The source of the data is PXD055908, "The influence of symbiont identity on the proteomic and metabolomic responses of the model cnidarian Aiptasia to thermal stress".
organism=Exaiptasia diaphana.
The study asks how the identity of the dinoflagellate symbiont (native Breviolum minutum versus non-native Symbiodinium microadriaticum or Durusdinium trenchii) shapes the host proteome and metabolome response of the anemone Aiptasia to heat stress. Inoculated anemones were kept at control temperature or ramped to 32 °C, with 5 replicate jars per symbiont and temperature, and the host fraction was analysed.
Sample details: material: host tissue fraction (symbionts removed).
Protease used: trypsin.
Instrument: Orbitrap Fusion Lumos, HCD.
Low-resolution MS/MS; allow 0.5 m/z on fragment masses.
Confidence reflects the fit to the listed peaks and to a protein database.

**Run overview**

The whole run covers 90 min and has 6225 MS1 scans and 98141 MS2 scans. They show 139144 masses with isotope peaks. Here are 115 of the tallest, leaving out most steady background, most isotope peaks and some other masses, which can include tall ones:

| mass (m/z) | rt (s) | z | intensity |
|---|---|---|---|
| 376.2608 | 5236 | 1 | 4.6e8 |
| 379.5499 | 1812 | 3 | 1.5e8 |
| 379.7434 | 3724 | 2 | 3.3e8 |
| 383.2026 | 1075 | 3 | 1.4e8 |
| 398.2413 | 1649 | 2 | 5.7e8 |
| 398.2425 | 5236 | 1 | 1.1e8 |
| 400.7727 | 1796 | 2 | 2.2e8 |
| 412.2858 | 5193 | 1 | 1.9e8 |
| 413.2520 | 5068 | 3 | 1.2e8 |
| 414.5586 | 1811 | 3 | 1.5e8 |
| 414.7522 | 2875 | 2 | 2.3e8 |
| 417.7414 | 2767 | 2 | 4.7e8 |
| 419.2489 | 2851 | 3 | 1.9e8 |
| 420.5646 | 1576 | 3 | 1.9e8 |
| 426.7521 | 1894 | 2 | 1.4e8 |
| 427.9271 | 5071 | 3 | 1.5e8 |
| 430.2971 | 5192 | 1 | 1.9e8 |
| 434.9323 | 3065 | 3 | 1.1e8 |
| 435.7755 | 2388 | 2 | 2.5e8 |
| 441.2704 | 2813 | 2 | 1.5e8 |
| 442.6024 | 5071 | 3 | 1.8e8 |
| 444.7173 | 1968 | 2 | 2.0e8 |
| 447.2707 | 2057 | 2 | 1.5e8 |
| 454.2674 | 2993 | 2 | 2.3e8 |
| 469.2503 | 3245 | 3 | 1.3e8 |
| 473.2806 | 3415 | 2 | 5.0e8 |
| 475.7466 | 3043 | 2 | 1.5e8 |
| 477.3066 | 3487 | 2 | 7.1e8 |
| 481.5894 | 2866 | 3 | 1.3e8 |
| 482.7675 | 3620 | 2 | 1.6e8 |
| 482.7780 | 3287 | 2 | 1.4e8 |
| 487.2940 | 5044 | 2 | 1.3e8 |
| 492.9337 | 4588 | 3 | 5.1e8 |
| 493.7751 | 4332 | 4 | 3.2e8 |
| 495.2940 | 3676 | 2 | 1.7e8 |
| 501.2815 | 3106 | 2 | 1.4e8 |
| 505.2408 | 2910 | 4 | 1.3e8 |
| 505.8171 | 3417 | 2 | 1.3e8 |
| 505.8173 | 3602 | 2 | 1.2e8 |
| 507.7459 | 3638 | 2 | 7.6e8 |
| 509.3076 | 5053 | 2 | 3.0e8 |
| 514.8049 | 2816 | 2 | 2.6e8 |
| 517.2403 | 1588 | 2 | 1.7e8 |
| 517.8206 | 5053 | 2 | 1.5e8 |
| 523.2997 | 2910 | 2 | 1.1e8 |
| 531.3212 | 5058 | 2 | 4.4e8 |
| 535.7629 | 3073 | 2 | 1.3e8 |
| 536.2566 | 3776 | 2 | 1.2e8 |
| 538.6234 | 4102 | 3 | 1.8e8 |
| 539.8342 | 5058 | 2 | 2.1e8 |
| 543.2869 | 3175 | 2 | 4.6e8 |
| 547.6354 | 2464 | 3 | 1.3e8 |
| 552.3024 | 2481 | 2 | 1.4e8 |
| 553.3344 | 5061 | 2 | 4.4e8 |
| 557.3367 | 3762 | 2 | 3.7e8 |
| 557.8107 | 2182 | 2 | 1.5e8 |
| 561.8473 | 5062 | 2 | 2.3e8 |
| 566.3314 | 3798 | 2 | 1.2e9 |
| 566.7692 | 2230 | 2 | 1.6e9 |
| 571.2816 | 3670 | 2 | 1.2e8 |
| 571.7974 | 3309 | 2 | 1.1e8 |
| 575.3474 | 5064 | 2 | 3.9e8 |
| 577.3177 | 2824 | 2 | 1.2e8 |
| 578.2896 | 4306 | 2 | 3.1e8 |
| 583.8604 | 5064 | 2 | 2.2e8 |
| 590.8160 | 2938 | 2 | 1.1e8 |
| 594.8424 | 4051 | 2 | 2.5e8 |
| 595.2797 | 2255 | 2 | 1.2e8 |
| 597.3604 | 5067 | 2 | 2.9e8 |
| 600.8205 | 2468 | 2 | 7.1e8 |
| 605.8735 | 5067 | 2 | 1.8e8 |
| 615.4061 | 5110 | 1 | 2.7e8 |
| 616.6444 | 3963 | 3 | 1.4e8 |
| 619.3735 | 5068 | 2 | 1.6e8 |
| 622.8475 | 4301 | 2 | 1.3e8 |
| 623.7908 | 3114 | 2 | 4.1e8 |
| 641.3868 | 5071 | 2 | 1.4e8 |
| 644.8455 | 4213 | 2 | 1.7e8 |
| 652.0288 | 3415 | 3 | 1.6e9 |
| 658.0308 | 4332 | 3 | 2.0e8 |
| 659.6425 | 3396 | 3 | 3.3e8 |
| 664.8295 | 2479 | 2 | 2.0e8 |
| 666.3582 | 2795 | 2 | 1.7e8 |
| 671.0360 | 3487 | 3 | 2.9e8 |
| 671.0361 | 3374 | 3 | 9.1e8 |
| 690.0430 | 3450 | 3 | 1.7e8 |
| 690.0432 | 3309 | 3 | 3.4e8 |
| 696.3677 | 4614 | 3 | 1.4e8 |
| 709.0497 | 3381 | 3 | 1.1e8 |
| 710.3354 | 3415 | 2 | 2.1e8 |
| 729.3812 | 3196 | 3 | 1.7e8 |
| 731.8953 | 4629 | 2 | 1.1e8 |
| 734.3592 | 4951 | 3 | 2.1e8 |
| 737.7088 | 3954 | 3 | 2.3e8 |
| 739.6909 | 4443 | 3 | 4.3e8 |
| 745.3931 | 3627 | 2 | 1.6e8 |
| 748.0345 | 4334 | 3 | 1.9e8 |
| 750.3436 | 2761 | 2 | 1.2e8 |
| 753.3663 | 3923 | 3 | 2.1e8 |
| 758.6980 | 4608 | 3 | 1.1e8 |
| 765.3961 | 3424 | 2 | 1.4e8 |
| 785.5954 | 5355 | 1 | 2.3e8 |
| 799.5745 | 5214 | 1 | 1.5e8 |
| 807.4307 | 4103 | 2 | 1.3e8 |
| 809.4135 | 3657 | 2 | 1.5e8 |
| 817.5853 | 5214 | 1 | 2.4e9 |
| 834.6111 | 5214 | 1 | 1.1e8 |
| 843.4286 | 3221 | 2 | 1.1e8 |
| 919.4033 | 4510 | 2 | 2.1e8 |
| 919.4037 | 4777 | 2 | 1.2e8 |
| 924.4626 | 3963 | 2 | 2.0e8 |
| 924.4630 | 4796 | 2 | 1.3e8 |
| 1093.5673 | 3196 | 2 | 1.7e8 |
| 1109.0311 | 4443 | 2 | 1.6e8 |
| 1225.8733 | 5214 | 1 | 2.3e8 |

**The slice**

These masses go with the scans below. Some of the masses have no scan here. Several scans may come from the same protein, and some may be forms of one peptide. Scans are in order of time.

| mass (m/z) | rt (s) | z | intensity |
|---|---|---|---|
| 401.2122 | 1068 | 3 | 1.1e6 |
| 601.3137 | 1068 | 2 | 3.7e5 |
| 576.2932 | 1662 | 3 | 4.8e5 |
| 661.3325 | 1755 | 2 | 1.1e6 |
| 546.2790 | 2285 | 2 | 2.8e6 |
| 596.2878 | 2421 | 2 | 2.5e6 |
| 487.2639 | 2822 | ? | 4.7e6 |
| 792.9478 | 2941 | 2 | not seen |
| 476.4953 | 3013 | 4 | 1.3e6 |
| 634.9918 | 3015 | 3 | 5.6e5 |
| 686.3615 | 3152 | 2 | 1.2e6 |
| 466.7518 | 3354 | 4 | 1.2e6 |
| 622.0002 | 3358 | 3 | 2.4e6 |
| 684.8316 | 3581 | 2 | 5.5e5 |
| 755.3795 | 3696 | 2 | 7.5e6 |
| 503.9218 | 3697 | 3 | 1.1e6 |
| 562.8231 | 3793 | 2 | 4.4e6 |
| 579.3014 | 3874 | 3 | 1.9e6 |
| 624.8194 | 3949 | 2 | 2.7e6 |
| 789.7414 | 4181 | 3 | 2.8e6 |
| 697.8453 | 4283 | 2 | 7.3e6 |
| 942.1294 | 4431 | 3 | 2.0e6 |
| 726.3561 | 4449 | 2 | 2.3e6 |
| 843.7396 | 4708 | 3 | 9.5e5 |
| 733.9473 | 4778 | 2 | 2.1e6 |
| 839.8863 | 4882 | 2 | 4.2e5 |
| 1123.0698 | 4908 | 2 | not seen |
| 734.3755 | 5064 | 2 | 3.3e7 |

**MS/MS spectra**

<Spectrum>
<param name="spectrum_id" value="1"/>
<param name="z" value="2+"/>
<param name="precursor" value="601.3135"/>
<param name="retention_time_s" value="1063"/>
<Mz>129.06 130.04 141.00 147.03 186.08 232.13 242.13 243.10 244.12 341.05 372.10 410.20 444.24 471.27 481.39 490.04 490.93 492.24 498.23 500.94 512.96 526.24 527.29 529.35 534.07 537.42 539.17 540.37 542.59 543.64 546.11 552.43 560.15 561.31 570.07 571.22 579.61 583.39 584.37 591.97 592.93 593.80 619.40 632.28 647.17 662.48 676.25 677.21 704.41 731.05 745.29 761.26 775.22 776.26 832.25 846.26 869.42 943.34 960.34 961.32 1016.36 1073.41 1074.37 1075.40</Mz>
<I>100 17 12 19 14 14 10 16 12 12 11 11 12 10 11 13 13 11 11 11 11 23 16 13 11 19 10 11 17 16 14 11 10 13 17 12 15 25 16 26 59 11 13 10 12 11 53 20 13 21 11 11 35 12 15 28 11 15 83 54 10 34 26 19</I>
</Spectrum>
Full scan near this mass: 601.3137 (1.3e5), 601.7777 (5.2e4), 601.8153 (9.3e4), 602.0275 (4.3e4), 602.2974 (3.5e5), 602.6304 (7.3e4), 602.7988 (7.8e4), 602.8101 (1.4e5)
Candidates, best first:
* KLNAVGEEEGR (confidence 99%)
Peak identities:
ion	m/z
y2+	232.13
y4+	490.04
y6+	676.25
y7+	775.22
y8+	846.26
y9+	960.34
y10+	1073.41
y10++	537.42
b2+	242.13
b5+	526.24
b6+	583.39
y9-NH3+	943.34
b4-NH3+	410.20
y6+ isotope	677.21
y7+ isotope	776.26
y9+ isotope	961.32
y10+ isotope	1074.37

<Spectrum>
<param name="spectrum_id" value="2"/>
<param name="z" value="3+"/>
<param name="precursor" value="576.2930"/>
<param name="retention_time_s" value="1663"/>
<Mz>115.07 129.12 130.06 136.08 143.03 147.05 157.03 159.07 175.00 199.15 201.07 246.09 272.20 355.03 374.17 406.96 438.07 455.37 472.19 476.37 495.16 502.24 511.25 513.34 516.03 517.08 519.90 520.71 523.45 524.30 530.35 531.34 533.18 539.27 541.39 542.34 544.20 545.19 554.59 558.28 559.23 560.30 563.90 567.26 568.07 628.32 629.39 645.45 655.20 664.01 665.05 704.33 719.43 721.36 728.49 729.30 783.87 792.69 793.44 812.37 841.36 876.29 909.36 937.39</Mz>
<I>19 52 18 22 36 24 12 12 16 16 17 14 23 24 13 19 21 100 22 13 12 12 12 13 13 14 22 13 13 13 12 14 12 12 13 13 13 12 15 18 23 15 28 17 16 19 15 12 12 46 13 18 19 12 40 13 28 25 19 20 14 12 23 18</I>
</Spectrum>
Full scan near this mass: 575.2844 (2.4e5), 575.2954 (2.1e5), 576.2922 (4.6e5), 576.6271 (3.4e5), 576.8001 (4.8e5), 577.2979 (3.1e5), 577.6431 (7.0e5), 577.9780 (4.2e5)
Candidates, best first:
* AAEEAETALHGSAN(deam)KVK (confidence 95%)
Peak identities:
ion	m/z
y1+	147.05
y2+	246.09
y3+	374.17
y7+	704.33
y8+	841.36
y10++	513.34
y11++	563.90
y12++	628.32
y13++	664.01
y14++	728.49
b2+	143.03
b3+	272.20
b5+	472.19
y1-H2O+	129.12
a2+	115.07

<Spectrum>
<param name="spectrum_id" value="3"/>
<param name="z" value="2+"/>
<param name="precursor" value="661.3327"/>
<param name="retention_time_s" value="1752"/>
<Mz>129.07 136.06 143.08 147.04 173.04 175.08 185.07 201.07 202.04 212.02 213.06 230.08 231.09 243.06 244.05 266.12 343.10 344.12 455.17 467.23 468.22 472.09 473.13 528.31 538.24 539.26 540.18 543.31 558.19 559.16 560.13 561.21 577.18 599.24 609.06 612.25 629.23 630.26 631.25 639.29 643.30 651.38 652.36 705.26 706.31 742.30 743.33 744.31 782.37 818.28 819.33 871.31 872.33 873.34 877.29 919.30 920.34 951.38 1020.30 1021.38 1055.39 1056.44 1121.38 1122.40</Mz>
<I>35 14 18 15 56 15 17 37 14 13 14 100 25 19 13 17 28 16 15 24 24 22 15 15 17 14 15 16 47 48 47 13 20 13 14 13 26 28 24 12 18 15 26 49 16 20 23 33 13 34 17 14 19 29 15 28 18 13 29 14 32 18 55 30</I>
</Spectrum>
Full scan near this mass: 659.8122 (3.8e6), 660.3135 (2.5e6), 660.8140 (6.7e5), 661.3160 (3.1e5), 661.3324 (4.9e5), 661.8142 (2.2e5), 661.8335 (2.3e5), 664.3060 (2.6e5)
Candidates, best first:
* TVTTTIQC(cam)AGNR (confidence 90%)
Peak identities:
ion	m/z
y1+	175.08
y5+	577.18
y6+	705.26
y7+	818.28
y8+	919.30
y9+	1020.30
y10+	1121.38
b2+	201.07
y5-H2O+	559.16
b6-H2O+	599.24
a2+	173.04
precursor-H2O++	652.36
y6+ isotope	706.31
y7+ isotope	819.33
y8+ isotope	920.34
y9+ isotope	1021.38
y10+ isotope	1122.40

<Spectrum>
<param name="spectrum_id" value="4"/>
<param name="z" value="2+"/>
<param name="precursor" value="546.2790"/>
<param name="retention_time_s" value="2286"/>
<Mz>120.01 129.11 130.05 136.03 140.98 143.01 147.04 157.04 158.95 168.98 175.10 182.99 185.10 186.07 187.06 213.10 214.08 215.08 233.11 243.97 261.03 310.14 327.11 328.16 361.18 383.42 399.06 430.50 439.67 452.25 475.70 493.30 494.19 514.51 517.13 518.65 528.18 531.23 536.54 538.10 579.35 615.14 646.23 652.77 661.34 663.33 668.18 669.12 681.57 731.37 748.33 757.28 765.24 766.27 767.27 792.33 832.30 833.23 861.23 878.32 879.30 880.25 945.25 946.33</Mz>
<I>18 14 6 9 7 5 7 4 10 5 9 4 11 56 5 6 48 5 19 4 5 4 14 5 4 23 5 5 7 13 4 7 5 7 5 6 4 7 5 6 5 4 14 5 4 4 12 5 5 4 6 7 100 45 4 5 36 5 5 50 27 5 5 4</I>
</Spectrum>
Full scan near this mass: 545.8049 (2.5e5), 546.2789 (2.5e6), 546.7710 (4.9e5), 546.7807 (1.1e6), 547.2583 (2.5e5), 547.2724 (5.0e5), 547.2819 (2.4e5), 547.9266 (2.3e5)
Candidates, best first:
* NVLPTDYNR (confidence 75%)
Peak identities:
ion	m/z
y1+	175.10
y3+	452.25
y5+	668.18
y6+	765.24
y6++	383.42
y7+	878.32
y7++	439.67
b2+	214.08
b3+	327.11
y1-H2O+	157.04
y6-NH3+	748.33
b3-NH3+	310.14
a2+	186.07
immonium Y	136.03
y5+ isotope	669.12
y6+ isotope	766.27
y7+ isotope	879.30

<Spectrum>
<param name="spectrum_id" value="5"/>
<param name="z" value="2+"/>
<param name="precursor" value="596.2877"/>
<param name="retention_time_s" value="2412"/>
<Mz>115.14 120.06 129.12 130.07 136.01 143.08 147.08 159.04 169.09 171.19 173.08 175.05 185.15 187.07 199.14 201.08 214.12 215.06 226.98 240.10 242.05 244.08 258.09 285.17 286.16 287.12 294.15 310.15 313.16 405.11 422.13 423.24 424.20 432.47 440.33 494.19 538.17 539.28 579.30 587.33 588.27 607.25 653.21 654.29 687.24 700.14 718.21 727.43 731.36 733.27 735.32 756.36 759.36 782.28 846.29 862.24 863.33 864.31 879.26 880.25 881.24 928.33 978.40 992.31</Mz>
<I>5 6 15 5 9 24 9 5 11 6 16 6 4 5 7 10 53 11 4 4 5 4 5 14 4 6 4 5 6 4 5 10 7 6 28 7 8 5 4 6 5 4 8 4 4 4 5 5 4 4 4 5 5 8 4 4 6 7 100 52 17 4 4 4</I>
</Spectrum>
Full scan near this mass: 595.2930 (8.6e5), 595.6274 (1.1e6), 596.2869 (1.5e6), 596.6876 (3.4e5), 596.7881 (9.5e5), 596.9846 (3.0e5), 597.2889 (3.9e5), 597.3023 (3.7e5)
Candidates, best first:
* AAAVPEDDFTR (confidence 99%)
Peak identities:
ion	m/z
y1+	175.05
y3+	423.24
y4+	538.17
y5+	653.21
y6+	782.28
y7+	879.26
y7++	440.33
y8+	978.40
b2+	143.08
b3+	214.12
b4+	313.16
b6+	539.28
b7+	654.29
y2-H2O+	258.09
y3-H2O+	405.11
a4+	285.17
immonium F	120.06
y7+ isotope	880.25

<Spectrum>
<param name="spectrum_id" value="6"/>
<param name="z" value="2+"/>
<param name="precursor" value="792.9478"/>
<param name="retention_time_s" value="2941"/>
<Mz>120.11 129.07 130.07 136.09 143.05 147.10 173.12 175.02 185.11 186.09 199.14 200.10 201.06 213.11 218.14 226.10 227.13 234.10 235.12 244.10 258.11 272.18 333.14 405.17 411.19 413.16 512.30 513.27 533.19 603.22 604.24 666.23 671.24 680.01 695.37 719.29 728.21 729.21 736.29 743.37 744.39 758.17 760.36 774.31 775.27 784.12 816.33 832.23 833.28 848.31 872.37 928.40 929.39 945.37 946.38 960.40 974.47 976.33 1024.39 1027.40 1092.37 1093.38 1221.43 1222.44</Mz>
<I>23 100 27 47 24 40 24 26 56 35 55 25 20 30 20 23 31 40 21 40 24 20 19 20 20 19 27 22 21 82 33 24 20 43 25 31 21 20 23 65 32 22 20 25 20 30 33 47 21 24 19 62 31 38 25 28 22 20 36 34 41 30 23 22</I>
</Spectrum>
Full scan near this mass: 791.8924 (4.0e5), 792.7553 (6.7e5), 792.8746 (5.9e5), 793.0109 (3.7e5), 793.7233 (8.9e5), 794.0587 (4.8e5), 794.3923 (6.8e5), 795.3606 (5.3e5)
Candidates, best first:
* LIDDTVGKPIEAVSK (confidence 99%)
Peak identities:
ion	m/z
y1+	147.10
y2+	234.10
y3+	333.14
y5+	533.19
y7+	743.37
y9+	928.40
y10+	1027.40
y13++	680.01
y14++	736.29
b2+	227.13
y1-H2O+	129.07
a2+	199.14
precursor-H2O++	784.12
y7+ isotope	744.39
y9+ isotope	929.39

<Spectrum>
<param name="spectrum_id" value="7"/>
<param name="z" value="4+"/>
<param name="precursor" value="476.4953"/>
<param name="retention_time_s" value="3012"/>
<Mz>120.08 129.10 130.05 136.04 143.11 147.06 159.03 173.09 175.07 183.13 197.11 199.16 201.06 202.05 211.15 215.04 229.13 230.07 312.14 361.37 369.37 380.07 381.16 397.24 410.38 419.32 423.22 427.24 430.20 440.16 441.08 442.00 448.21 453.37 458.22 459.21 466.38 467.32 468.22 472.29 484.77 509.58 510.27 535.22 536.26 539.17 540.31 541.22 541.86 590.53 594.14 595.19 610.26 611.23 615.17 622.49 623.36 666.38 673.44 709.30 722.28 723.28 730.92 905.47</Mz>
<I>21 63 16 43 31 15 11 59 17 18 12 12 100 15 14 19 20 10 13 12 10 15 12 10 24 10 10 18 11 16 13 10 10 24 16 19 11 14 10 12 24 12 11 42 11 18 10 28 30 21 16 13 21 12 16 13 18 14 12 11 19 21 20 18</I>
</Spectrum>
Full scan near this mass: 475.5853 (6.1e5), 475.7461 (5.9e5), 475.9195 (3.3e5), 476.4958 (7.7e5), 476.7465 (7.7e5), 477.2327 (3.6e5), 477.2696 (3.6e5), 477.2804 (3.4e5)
Candidates, best first:
* TVELDTYLDDKAVQHR (confidence 99%)
Peak identities:
ion	m/z
y1+	175.07
y2+	312.14
y3+	440.16
y4+	539.17
y5+	610.26
y8++	484.77
y9++	541.22
y11++	673.44
y12++	730.92
b2+	201.06
b2-H2O+	183.13
a2+	173.09
immonium Y	136.04

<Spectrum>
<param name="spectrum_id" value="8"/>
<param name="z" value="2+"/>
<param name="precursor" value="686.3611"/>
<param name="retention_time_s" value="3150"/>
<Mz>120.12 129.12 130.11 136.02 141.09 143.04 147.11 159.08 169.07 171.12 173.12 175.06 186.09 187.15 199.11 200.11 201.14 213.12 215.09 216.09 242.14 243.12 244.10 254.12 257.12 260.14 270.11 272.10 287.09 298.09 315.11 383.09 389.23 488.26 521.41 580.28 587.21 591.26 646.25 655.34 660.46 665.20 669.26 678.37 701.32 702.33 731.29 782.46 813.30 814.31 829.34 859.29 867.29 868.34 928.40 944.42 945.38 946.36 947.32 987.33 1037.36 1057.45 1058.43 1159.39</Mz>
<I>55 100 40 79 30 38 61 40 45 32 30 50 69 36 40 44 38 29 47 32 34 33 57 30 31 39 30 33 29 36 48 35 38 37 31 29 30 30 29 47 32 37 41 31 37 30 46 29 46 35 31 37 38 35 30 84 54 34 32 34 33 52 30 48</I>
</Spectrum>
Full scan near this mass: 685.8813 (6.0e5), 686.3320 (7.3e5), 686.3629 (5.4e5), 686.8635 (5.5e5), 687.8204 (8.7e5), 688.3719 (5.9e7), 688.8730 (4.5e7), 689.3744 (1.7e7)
Candidates, best first:
* ANELDQNVVELK (confidence 99%)
Peak identities:
ion	m/z
y1+	147.11
y2+	260.14
y3+	389.23
y4+	488.26
y5+	587.21
y6+	701.32
y7+	829.34
y8+	944.42
y9+	1057.45
b2+	186.09
b3+	315.11
y2-H2O+	242.14
b2-NH3+	169.07
b3-NH3+	298.09
a3+	287.09
y8+ isotope	945.38
y9+ isotope	1058.43

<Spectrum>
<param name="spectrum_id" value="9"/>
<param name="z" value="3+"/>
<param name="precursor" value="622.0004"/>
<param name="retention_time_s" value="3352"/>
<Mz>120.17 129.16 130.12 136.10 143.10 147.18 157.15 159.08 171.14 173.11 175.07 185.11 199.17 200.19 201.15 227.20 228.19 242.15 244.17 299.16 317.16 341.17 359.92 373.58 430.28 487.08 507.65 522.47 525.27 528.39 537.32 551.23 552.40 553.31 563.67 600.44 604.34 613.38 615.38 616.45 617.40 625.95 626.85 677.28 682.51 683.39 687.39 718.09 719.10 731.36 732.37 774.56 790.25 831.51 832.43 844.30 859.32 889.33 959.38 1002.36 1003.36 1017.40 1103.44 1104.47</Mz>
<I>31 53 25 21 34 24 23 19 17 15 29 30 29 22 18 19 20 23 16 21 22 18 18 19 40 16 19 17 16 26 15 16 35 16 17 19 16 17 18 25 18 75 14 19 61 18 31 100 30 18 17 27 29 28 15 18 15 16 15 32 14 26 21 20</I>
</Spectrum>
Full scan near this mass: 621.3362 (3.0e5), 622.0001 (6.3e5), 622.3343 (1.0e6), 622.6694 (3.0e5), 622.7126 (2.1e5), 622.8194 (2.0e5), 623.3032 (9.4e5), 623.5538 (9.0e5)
Candidates, best first:
* DSNLALFGSDLDKNVKK (confidence 99%)
Peak identities:
ion	m/z
y1+	147.18
y5+	616.45
y6+	731.36
y10++	552.40
y11++	625.95
y12++	682.51
y13++	718.09
y14++	774.56
y15++	831.51
b3+	317.16
b4+	430.28
y1-H2O+	129.16
b2-H2O+	185.11
b3-H2O+	299.16
a2+	175.07
immonium F	120.17

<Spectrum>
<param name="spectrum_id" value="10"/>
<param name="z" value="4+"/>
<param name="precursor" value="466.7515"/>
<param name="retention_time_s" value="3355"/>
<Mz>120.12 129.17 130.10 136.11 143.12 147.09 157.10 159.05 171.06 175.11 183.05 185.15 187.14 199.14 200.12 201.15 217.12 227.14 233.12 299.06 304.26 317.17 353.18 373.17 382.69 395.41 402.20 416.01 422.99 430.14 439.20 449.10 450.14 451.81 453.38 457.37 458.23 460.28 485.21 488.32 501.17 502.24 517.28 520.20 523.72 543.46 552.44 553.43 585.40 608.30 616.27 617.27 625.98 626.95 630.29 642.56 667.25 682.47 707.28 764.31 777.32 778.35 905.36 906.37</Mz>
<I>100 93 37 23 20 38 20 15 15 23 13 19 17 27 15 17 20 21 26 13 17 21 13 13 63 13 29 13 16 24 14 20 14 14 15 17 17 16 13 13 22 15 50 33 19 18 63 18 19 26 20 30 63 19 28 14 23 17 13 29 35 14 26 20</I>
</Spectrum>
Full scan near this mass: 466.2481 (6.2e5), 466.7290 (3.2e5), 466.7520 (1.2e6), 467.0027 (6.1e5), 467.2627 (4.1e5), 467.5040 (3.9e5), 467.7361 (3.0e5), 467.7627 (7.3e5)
The same neutral mass as scan 9, at another charge and at about the same time. Shared peaks include that scan's b4+, y1+, y10++, y11++ and y12++.
Candidates, best first:
* DSNLALFGSDLDKNVKK (confidence 99%)
Peak identities:
ion	m/z
y1+	147.09
y4+	488.32
y9++	523.72
y10++	552.44
y11++	625.98
y12++	682.47
b4+	430.14
b5+	501.17
b9+	905.36
b9++	453.38
b3-H2O+	299.06
a2+	175.11
a4+	402.20
immonium F	120.12

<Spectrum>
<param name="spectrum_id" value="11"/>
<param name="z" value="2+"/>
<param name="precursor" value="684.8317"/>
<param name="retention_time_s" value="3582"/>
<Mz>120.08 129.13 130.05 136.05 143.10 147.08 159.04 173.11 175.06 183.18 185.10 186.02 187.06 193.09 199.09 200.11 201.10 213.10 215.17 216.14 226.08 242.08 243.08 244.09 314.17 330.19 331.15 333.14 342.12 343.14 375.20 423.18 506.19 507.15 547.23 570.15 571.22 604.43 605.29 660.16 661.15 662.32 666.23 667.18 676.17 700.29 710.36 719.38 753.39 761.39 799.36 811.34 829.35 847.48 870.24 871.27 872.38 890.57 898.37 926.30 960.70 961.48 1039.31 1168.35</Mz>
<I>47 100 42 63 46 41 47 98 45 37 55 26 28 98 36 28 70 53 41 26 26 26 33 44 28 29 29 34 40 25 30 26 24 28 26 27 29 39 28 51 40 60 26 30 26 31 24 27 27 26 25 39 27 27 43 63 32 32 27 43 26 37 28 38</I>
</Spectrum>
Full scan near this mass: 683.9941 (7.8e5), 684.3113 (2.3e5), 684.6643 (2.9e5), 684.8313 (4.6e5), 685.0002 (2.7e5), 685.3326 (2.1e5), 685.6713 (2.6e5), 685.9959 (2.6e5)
Candidates, best first:
* TVELDTYLD(cam)DK (confidence 60%)
* TVELDTYLDD(cam)K (confidence 10%)
The site of the modification is ambiguous.
Peak identities for the leading candidate:
ion	m/z
y1+	147.08
y4+	547.23
y5+	710.36
y6+	811.34
y7+	926.30
y8+	1039.31
y9+	1168.35
b2+	201.10
b3+	330.19
y1-H2O+	129.13
a2+	173.11
immonium Y	136.05

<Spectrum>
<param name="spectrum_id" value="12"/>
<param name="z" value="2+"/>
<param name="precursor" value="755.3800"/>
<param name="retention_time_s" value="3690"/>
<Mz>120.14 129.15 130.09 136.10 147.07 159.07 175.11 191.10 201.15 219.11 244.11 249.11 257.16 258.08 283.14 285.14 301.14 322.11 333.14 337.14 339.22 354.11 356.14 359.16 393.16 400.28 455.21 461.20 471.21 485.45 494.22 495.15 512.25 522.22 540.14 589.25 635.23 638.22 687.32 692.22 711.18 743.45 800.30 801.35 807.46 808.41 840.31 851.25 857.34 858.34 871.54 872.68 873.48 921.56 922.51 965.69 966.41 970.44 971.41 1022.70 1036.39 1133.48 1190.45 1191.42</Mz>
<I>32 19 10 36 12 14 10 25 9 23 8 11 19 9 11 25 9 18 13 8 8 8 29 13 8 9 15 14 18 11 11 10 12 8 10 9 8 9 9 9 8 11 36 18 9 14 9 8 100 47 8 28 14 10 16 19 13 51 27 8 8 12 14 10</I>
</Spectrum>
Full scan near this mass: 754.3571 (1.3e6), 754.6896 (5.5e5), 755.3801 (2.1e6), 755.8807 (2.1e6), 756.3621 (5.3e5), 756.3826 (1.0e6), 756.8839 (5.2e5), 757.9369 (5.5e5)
Candidates, best first:
* AFTGYLGPNQGAWK (confidence 99%)
Peak identities:
ion	m/z
y1+	147.07
y2+	333.14
y4+	461.20
y5+	589.25
y7+	800.30
y8+	857.34
y9+	970.44
y10+	1133.48
y11+	1190.45
b2+	219.11
b5+	540.14
b8+	807.46
y8-NH3+	840.31
b4-H2O+	359.16
b5-H2O+	522.22
b6-H2O+	635.23
b7-H2O+	692.22
a2+	191.10
a5+	512.25
immonium F	120.14
immonium Y	136.10
immonium W	159.07
y7+ isotope	801.35
y8+ isotope	858.34
y9+ isotope	971.41
y11+ isotope	1191.42

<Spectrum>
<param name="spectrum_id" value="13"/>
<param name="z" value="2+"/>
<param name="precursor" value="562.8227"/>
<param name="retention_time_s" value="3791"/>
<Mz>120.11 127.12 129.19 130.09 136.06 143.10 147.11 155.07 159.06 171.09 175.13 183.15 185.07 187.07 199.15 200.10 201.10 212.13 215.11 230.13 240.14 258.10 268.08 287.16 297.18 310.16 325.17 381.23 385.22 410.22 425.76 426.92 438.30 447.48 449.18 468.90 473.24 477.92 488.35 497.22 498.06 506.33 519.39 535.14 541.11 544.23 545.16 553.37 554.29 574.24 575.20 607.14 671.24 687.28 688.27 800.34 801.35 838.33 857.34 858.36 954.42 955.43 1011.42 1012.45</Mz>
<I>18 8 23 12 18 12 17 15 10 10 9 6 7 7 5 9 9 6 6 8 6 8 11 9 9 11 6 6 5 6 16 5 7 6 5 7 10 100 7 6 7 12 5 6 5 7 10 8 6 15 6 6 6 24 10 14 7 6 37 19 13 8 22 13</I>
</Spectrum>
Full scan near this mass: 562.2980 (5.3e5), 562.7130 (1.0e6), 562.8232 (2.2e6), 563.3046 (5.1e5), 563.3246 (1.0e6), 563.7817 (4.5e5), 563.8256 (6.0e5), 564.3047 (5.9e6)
Candidates, best first:
* LGPGLLTYYK (confidence 99%)
Peak identities:
ion	m/z
y1+	147.11
y2+	310.16
y3+	473.24
y4+	574.24
y5+	687.28
y6+	800.34
y7+	857.34
y8+	954.42
y8++	477.92
y9+	1011.42
y9++	506.33
b2+	171.09
b3+	268.08
b4+	325.17
b5+	438.30
a2+	143.10
a3+	240.14
a4+	297.18
a5+	410.22
immonium Y	136.06
y4+ isotope	575.20
y5+ isotope	688.27
y6+ isotope	801.35
y7+ isotope	858.36
y8+ isotope	955.43
y9+ isotope	1012.45

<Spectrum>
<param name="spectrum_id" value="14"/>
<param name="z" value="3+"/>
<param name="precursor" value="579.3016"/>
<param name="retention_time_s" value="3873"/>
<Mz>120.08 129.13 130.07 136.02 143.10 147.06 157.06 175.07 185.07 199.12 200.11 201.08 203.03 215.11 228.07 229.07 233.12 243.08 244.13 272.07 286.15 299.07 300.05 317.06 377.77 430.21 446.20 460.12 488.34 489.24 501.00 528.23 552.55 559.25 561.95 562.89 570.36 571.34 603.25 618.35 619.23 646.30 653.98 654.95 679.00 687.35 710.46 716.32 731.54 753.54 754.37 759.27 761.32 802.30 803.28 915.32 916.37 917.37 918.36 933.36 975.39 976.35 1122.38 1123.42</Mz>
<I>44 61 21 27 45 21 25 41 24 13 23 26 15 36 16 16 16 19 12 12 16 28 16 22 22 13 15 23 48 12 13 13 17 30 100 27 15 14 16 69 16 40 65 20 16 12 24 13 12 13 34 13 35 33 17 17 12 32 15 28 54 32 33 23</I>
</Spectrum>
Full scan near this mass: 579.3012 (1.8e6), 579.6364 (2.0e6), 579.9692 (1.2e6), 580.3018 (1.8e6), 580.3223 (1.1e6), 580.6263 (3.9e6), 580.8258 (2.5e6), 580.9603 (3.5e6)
Relative to scan 10, the neutral mass is about 128.09 Da lighter. The peaks in common include that scan's b4+, b5+ and y1+. Moved by the same mass, divided by the ion's charge: that scan's y9++ to 460.12 (y8++ here), y11++ to 561.95 (y10++ here), y12++ to 618.35 (y11++ here).
Candidates, best first:
* DSNLALFGSDLDKNVK (confidence 99%)
Peak identities:
ion	m/z
y1+	147.06
y5+	603.25
y6+	716.32
y8++	460.12
y9+	975.39
y10+	1122.38
y10++	561.95
y11++	618.35
y12++	653.98
y13++	710.46
b2+	203.03
b3+	317.06
b4+	430.21
b5+	501.00
b7+	761.32
y1-H2O+	129.13
y2-H2O+	228.07
b2-H2O+	185.07
b3-H2O+	299.07
a2+	175.07
y4+ or y9++	488.34
immonium F	120.08
y9+ isotope	976.35
y10+ isotope	1123.42

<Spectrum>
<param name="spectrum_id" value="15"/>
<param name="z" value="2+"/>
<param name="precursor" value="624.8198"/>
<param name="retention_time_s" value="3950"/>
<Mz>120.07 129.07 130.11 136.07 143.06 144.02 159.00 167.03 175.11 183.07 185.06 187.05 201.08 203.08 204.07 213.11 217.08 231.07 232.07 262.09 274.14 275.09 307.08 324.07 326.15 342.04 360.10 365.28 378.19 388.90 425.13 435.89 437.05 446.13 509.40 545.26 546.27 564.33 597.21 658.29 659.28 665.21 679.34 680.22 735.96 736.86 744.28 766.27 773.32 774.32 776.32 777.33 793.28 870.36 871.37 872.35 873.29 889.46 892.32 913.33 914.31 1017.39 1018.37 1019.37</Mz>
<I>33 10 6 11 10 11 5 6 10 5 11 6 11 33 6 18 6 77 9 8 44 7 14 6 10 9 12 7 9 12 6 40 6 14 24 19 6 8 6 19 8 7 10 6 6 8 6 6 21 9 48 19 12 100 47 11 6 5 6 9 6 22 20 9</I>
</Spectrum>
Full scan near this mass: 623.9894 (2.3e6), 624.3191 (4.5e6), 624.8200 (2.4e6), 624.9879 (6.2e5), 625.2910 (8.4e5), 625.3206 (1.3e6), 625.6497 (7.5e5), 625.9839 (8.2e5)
Candidates, best first:
* TEFPDIVGDVR isolated at M+1 (confidence 99%)
Peak identities:
ion	m/z
y1+	175.11
y2+	274.14
y4+	446.13
y5+	545.26
y6+	658.29
y7+	773.32
y8+	870.36
y8++	435.89
y9+	1017.39
y9++	509.40
b2+	231.07
b2-H2O+	213.11
b3-H2O+	360.10
a2+	203.08
b3+ or y7-H2O++	378.19
immonium F	120.07
y5+ isotope	546.27
y6+ isotope	659.28
y7+ isotope	774.32
y8+ isotope	871.37

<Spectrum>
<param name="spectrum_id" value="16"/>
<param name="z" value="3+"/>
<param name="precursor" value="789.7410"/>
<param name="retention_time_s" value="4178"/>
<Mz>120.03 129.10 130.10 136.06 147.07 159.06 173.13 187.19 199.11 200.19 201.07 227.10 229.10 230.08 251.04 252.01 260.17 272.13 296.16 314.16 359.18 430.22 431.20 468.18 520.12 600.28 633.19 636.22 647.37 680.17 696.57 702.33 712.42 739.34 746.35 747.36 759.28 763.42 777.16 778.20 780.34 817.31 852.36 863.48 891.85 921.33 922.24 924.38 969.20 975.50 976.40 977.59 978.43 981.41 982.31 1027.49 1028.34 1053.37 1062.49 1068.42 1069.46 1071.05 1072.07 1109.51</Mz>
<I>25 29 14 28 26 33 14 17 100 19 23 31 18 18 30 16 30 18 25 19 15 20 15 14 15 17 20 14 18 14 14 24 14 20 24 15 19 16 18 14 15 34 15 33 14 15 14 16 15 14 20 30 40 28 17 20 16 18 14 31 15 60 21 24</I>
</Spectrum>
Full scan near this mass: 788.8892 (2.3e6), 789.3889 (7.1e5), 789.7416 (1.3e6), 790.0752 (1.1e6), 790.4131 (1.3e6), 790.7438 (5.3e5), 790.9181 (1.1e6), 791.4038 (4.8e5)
Candidates, best first:
* IISVNDSNLEDVSHEDAVAVLK (confidence 99%)
Peak identities:
ion	m/z
y1+	147.07
y2+	260.17
y3+	359.18
y4+	430.22
y6+	600.28
y9+	981.41
y10+	1068.42
y16++	863.48
y18++	978.43
y19++	1027.49
y20++	1071.05
b2+	227.10
b3+	314.16
b3-H2O+	296.16
a2+	199.11
y9+ isotope	982.31
y10+ isotope	1069.46

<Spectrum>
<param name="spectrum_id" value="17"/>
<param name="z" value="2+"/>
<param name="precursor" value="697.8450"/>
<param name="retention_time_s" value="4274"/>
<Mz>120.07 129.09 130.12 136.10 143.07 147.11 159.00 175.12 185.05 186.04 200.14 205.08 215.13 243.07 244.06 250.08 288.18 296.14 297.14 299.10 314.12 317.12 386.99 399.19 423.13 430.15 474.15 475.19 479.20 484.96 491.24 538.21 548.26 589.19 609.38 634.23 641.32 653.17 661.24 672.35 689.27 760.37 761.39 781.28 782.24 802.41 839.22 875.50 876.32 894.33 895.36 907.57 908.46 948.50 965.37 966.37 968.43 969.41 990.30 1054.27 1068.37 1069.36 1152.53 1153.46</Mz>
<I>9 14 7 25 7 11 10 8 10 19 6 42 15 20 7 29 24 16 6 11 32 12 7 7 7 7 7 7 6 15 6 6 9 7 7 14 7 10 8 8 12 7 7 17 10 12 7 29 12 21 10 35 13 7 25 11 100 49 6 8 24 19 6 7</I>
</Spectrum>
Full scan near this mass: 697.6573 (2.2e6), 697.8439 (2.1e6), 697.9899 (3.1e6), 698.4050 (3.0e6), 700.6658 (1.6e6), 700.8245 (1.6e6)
Compared with scan 14, the neutral mass is about 341.21 Da lighter. The peaks in common include scan 14's b3+, b4+, b7+ and y1+. Moved by the same mass: that scan's y9+ to 634.23 (y6+ here), y10+ to 781.28 (y7+ here).
Candidates, best first:
* DSNLALFGSDLDK (confidence 99%)
Peak identities:
ion	m/z
y1+	147.11
y6+	634.23
y7+	781.28
y8+	894.33
y9+	965.37
b3+	317.12
b4+	430.15
b7+	761.39
y1-H2O+	129.09
y9-NH3+	948.50
y9-H2O++	474.15
b2-H2O+	185.05
b3-H2O+	299.10
a2+	175.12
immonium F	120.07
y7+ isotope	782.24
y8+ isotope	895.36
y9+ isotope	966.37

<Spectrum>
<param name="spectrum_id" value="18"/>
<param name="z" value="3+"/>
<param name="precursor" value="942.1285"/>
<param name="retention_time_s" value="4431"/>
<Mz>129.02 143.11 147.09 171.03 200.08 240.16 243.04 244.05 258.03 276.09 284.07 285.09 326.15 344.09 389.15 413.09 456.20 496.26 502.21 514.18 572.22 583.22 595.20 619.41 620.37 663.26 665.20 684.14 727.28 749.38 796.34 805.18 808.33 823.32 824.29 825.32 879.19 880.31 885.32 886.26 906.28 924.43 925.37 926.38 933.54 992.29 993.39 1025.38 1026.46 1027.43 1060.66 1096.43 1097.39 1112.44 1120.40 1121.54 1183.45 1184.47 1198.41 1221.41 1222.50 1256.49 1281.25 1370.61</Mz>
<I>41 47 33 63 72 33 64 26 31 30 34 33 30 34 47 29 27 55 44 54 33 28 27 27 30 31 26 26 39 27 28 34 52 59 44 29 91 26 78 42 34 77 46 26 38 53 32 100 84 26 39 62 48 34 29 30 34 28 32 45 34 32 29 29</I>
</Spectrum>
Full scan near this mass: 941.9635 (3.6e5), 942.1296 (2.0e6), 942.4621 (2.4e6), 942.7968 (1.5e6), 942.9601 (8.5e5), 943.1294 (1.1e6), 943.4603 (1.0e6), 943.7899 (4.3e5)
Candidates, best first:
* AVLETIDNDNLQQNC(cam)ATTGTYLLEK (confidence 99%)
Peak identities:
ion	m/z
y1+	147.09
y2+	276.09
y3+	389.15
y4+	502.21
y5+	665.20
y7+	823.32
y8+	924.43
y9+	1025.38
y10+	1096.43
y11+	1256.49
y12+	1370.61
b2+	171.03
b3+	284.07
b4+	413.09
b5+	514.18
b11+	1198.41
y1-H2O+	129.02
y6-NH3+	749.38
a2+	143.11
y8+ isotope	925.37
y10+ isotope	1097.39

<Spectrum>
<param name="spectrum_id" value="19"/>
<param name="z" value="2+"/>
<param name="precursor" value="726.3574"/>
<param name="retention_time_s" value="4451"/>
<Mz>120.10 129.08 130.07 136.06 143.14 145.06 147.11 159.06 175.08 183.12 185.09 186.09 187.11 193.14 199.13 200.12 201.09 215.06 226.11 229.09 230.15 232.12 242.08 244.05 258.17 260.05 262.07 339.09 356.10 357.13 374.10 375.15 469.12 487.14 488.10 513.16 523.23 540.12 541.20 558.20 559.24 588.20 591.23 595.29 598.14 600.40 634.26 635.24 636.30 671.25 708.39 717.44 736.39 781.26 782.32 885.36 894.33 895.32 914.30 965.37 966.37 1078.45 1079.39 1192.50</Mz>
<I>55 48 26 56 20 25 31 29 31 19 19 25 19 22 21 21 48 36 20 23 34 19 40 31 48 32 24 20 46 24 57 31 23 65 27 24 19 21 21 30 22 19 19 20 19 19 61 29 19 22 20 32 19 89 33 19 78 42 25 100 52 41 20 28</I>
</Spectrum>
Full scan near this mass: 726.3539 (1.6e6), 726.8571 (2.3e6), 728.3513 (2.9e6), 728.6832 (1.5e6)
Candidates, best first:
* (cam)-DSNLALFGSDLDK (confidence 45%)
* D(cam)SNLALFGSDLDK (confidence 25%)
The site of the modification is ambiguous.
Peak identities for the leading candidate:
ion	m/z
y1+	147.11
y2+	262.07
y6+	634.26
y7+	781.26
y8+	894.33
y9+	965.37
y10+	1078.45
y11+	1192.50
b2+	260.05
b3+	374.10
b4+	487.14
b5+	558.20
b6+	671.25
y1-H2O+	129.08
b2-H2O+	242.08
b3-H2O+	356.10
b4-H2O+	469.12
b5-H2O+	540.12
b5-NH3+	541.20
a1+	145.06
a2+	232.12
precursor-H2O++	717.44
immonium F	120.10
b4+ isotope	488.10
y6+ isotope	635.24
y7+ isotope	782.32
y8+ isotope	895.32
y9+ isotope	966.37
y10+ isotope	1079.39

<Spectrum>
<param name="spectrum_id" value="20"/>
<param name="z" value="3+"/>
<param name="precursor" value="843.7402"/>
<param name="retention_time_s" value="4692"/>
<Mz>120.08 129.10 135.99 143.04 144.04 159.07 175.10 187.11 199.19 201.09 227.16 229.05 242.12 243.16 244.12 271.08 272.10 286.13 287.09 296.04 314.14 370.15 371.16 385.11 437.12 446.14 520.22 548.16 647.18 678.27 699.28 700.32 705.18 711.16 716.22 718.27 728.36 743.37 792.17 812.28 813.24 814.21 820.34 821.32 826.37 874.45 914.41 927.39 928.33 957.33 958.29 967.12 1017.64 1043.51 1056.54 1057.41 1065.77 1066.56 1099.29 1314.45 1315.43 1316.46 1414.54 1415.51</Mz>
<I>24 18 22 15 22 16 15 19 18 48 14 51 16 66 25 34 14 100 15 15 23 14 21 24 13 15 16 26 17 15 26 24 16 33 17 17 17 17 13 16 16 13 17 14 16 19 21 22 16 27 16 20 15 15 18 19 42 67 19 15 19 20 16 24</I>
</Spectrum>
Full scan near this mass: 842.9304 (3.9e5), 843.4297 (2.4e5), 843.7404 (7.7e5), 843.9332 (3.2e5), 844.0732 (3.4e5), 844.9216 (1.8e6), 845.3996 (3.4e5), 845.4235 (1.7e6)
Candidates, best first:
* DLGLPTDAYVAVEEVHDDGSPTTK (confidence 99%)
Peak identities:
ion	m/z
y3++	175.10
y4+	446.14
y7+	705.18
y8+	820.34
y9+	957.33
y10+	1056.54
y12+	1314.45
y18++	967.12
y19++	1017.64
y20++	1065.77
y20+++	711.16
b2+	229.05
b3+	286.13
y1-H2O+	129.10
b14-H2O++	728.36
a2+	201.09
a4+	371.16
immonium Y	135.99
y9+ isotope	958.29

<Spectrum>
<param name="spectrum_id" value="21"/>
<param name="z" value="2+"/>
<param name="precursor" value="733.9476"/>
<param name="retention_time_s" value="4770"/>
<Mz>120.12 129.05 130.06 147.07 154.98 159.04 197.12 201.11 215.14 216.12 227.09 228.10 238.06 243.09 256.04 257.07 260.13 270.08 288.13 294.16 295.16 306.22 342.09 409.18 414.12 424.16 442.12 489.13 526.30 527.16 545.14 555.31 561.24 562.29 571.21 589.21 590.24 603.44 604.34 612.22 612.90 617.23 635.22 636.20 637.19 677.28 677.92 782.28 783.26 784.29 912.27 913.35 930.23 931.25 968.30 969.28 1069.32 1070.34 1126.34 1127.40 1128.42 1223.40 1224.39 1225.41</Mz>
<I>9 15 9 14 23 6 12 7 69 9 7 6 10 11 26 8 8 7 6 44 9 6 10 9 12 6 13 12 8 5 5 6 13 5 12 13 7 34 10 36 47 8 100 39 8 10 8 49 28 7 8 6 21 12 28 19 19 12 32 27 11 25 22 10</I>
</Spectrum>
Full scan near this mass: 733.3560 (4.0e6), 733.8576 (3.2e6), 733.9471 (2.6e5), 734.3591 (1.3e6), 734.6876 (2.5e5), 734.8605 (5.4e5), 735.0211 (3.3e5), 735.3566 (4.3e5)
Candidates, best first:
* IPETAQVEILLLK (confidence 45%)
* IEPTAQVEILLLK (confidence 20%)
Two adjacent residues could be the other way round.
Peak identities for the leading candidate:
ion	m/z
y1+	147.07
y2+	260.13
y1-H2O+	129.05
y2-NH3+	243.09
y10-H2O++	555.31
b4-NH3+	424.16

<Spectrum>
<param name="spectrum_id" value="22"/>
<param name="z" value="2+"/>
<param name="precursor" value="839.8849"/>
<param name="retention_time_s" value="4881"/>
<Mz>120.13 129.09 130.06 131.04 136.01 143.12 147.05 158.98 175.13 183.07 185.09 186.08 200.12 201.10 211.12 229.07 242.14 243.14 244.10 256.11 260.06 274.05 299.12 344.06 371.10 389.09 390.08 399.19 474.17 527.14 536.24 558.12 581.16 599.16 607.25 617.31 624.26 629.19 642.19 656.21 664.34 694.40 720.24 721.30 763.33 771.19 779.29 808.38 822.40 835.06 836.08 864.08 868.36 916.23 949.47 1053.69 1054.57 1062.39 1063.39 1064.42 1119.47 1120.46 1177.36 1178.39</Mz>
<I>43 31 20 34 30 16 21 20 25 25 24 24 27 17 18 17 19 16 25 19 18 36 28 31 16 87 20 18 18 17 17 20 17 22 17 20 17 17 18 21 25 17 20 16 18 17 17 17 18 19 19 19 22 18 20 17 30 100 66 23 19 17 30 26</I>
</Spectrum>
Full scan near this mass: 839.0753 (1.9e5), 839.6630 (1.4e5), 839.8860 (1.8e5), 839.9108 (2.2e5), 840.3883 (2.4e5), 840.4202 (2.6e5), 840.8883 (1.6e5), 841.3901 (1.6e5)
Candidates, best first:
* (cam)-TDDIDPWDQEFLK (confidence 60%)
* TD(cam)DIDPWDQEFLK (confidence 10%)
The site of the modification is ambiguous.
Peak identities for the leading candidate:
ion	m/z
y1+	147.05
y2+	260.06
y4+	536.24
y5+	664.34
y6+	779.29
y8+	1062.39
y9+	1177.36
b2+	274.05
b3+	389.09
b5+	617.31
y1-H2O+	129.09
y2-H2O+	242.14
b2-H2O+	256.11
b3-H2O+	371.10
b5-H2O+	599.16
a1+	131.04
a4+	474.17
immonium F	120.13
b3+ isotope	390.08
y8+ isotope	1063.39
y9+ isotope	1178.39

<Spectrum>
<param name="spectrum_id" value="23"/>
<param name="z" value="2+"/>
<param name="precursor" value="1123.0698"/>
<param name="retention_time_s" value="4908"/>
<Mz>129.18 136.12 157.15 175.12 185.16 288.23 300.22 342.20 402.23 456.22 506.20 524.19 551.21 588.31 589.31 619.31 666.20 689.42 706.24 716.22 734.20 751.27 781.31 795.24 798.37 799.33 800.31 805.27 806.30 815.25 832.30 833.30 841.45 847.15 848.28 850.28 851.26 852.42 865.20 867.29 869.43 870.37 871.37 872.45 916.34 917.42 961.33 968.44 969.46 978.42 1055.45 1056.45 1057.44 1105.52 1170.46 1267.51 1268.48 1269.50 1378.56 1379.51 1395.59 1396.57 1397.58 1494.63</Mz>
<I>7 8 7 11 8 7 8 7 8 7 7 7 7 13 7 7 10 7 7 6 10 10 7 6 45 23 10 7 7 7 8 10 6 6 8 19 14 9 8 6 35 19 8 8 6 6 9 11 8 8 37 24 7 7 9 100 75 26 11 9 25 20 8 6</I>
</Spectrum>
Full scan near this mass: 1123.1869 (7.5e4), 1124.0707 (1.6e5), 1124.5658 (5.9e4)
Candidates, best first:
* AIDSSYNVQPDSVAPIWNLR (confidence 99%)
Peak identities:
ion	m/z
y1+	175.12
y2+	288.23
y3+	402.23
y4+	588.31
y6+	798.37
y7+	869.43
y8+	968.44
y9+	1055.45
y10+	1170.46
y11+	1267.51
y12+	1395.59
y13+	1494.63
b2+	185.16
b7+	751.27
b8+	850.28
b9+	978.42
y6-NH3+	781.31
y12-NH3+	1378.56
b5-H2O+	456.22
b6-H2O+	619.31
b7-NH3+	734.20
b8-H2O+	832.30
b8-NH3+	833.30
b9-NH3+	961.33
y6+ isotope	799.33
b8+ isotope	851.26
y7+ isotope	870.37
y8+ isotope	969.46
y9+ isotope	1056.45
y11+ isotope	1268.48
y12-NH3+ isotope	1379.51
y12+ isotope	1396.57

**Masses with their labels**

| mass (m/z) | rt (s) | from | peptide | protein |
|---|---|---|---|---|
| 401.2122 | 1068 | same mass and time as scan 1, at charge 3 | KLNAVGEEEGR | Disks large homolog 1-like (A0A913WR25) |
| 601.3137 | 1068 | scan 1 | KLNAVGEEEGR | Disks large homolog 1-like (A0A913WR25) |
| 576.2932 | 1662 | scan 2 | AAEEAETALHGSAN(deam)KVK | Prominin-1-A-like (A0A913YTY5) |
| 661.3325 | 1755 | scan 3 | TVTTTIQC(cam)AGNR | Sulfite oxidase (A0A913X2I7) |
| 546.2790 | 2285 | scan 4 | NVLPTDYNR (uncertain) | Gelsolin-like domain-containing protein (A0A913XRH3), if the peptide is right |
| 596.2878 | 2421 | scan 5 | AAAVPEDDFTR | Disks large homolog 1-like (A0A913WR25) |
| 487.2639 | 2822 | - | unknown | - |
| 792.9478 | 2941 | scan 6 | LIDDTVGKPIEAVSK | Prominin-1-A-like (A0A913YTY5) |
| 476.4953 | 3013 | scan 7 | TVELDTYLDDKAVQHR | Gelsolin-like domain-containing protein (A0A913XRH3) |
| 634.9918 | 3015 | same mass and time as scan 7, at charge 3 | TVELDTYLDDKAVQHR | Gelsolin-like domain-containing protein (A0A913XRH3) |
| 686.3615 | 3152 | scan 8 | ANELDQNVVELK | Prominin-1-A-like (A0A913YTY5) |
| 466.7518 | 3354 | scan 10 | DSNLALFGSDLDKNVKK | Gelsolin-like domain-containing protein (A0A913XRH3) |
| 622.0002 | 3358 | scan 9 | DSNLALFGSDLDKNVKK | Gelsolin-like domain-containing protein (A0A913XRH3) |
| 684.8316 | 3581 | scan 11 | TVELDTYLD(cam)DK (uncertain) | Gelsolin-like domain-containing protein (A0A913XRH3), if the peptide is right |
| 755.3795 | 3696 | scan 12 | AFTGYLGPNQGAWK | S-formylglutathione hydrolase (A0A913XG24) |
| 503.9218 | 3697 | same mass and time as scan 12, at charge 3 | AFTGYLGPNQGAWK | S-formylglutathione hydrolase (A0A913XG24) |
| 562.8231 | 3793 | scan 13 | LGPGLLTYYK | Alanine--glyoxylate aminotransferase 2, mitochondrial (A0A913XKH8) |
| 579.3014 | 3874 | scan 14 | DSNLALFGSDLDKNVK | Gelsolin-like domain-containing protein (A0A913XRH3) |
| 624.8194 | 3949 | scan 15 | TEFPDIVGDVR isolated at M+1 | Alanine--glyoxylate aminotransferase 2, mitochondrial (A0A913XKH8) |
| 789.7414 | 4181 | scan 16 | IISVNDSNLEDVSHEDAVAVLK | Disks large homolog 1-like (A0A913WR25) |
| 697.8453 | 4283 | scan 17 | DSNLALFGSDLDK | Gelsolin-like domain-containing protein (A0A913XRH3) |
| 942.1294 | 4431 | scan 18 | AVLETIDNDNLQQNC(cam)ATTGTYLLEK | Alanine--glyoxylate aminotransferase 2, mitochondrial (A0A913XKH8) |
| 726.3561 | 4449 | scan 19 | (cam)-DSNLALFGSDLDK (only a guess) | Gelsolin-like domain-containing protein (A0A913XRH3), if the peptide is right |
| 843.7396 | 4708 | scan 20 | DLGLPTDAYVAVEEVHDDGSPTTK | 26S proteasome non-ATPase regulatory subunit 7 (A0A913WRM1) |
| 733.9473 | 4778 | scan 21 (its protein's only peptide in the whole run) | IPETAQVEILLLK (only a guess) | Death domain-containing protein (A0A913Y2A4), if the peptide is right (rests on one peptide) |
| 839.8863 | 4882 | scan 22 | (cam)-TDDIDPWDQEFLK (uncertain) | S-phase kinase-associated protein 1 (A0A913XG12), if the peptide is right |
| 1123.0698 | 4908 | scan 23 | AIDSSYNVQPDSVAPIWNLR | Sulfite oxidase (A0A913X2I7) |
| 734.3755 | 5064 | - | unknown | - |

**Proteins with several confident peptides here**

- Scans 1, 5 and 16: 3 peptides of Disks large homolog 1-like (A0A913WR25). These scans cover residues 306-327, 400-410 and 572-582 of its 875 residues.
- Scans 2, 6 and 8: 3 peptides of Prominin-1-A-like (A0A913YTY5). These scans cover residues 240-254, 657-668 and 684-700 of its 831 residues.
- Scans 3 and 23: 2 peptides of Sulfite oxidase (A0A913X2I7). These scans cover residues 262-273 and 522-541 of its 556 residues.
- Scans 7, 9, 10, 14 and 17: 4 peptides of Gelsolin-like domain-containing protein (A0A913XRH3). These scans cover residues 17-33 and 116-131 of its 277 residues. Scans 4, 11 and 19 may belong here too.
- Scans 13, 15 and 18: 3 peptides of Alanine--glyoxylate aminotransferase 2, mitochondrial (A0A913XKH8). These scans cover residues 72-81, 390-414 and 420-430 of its 510 residues.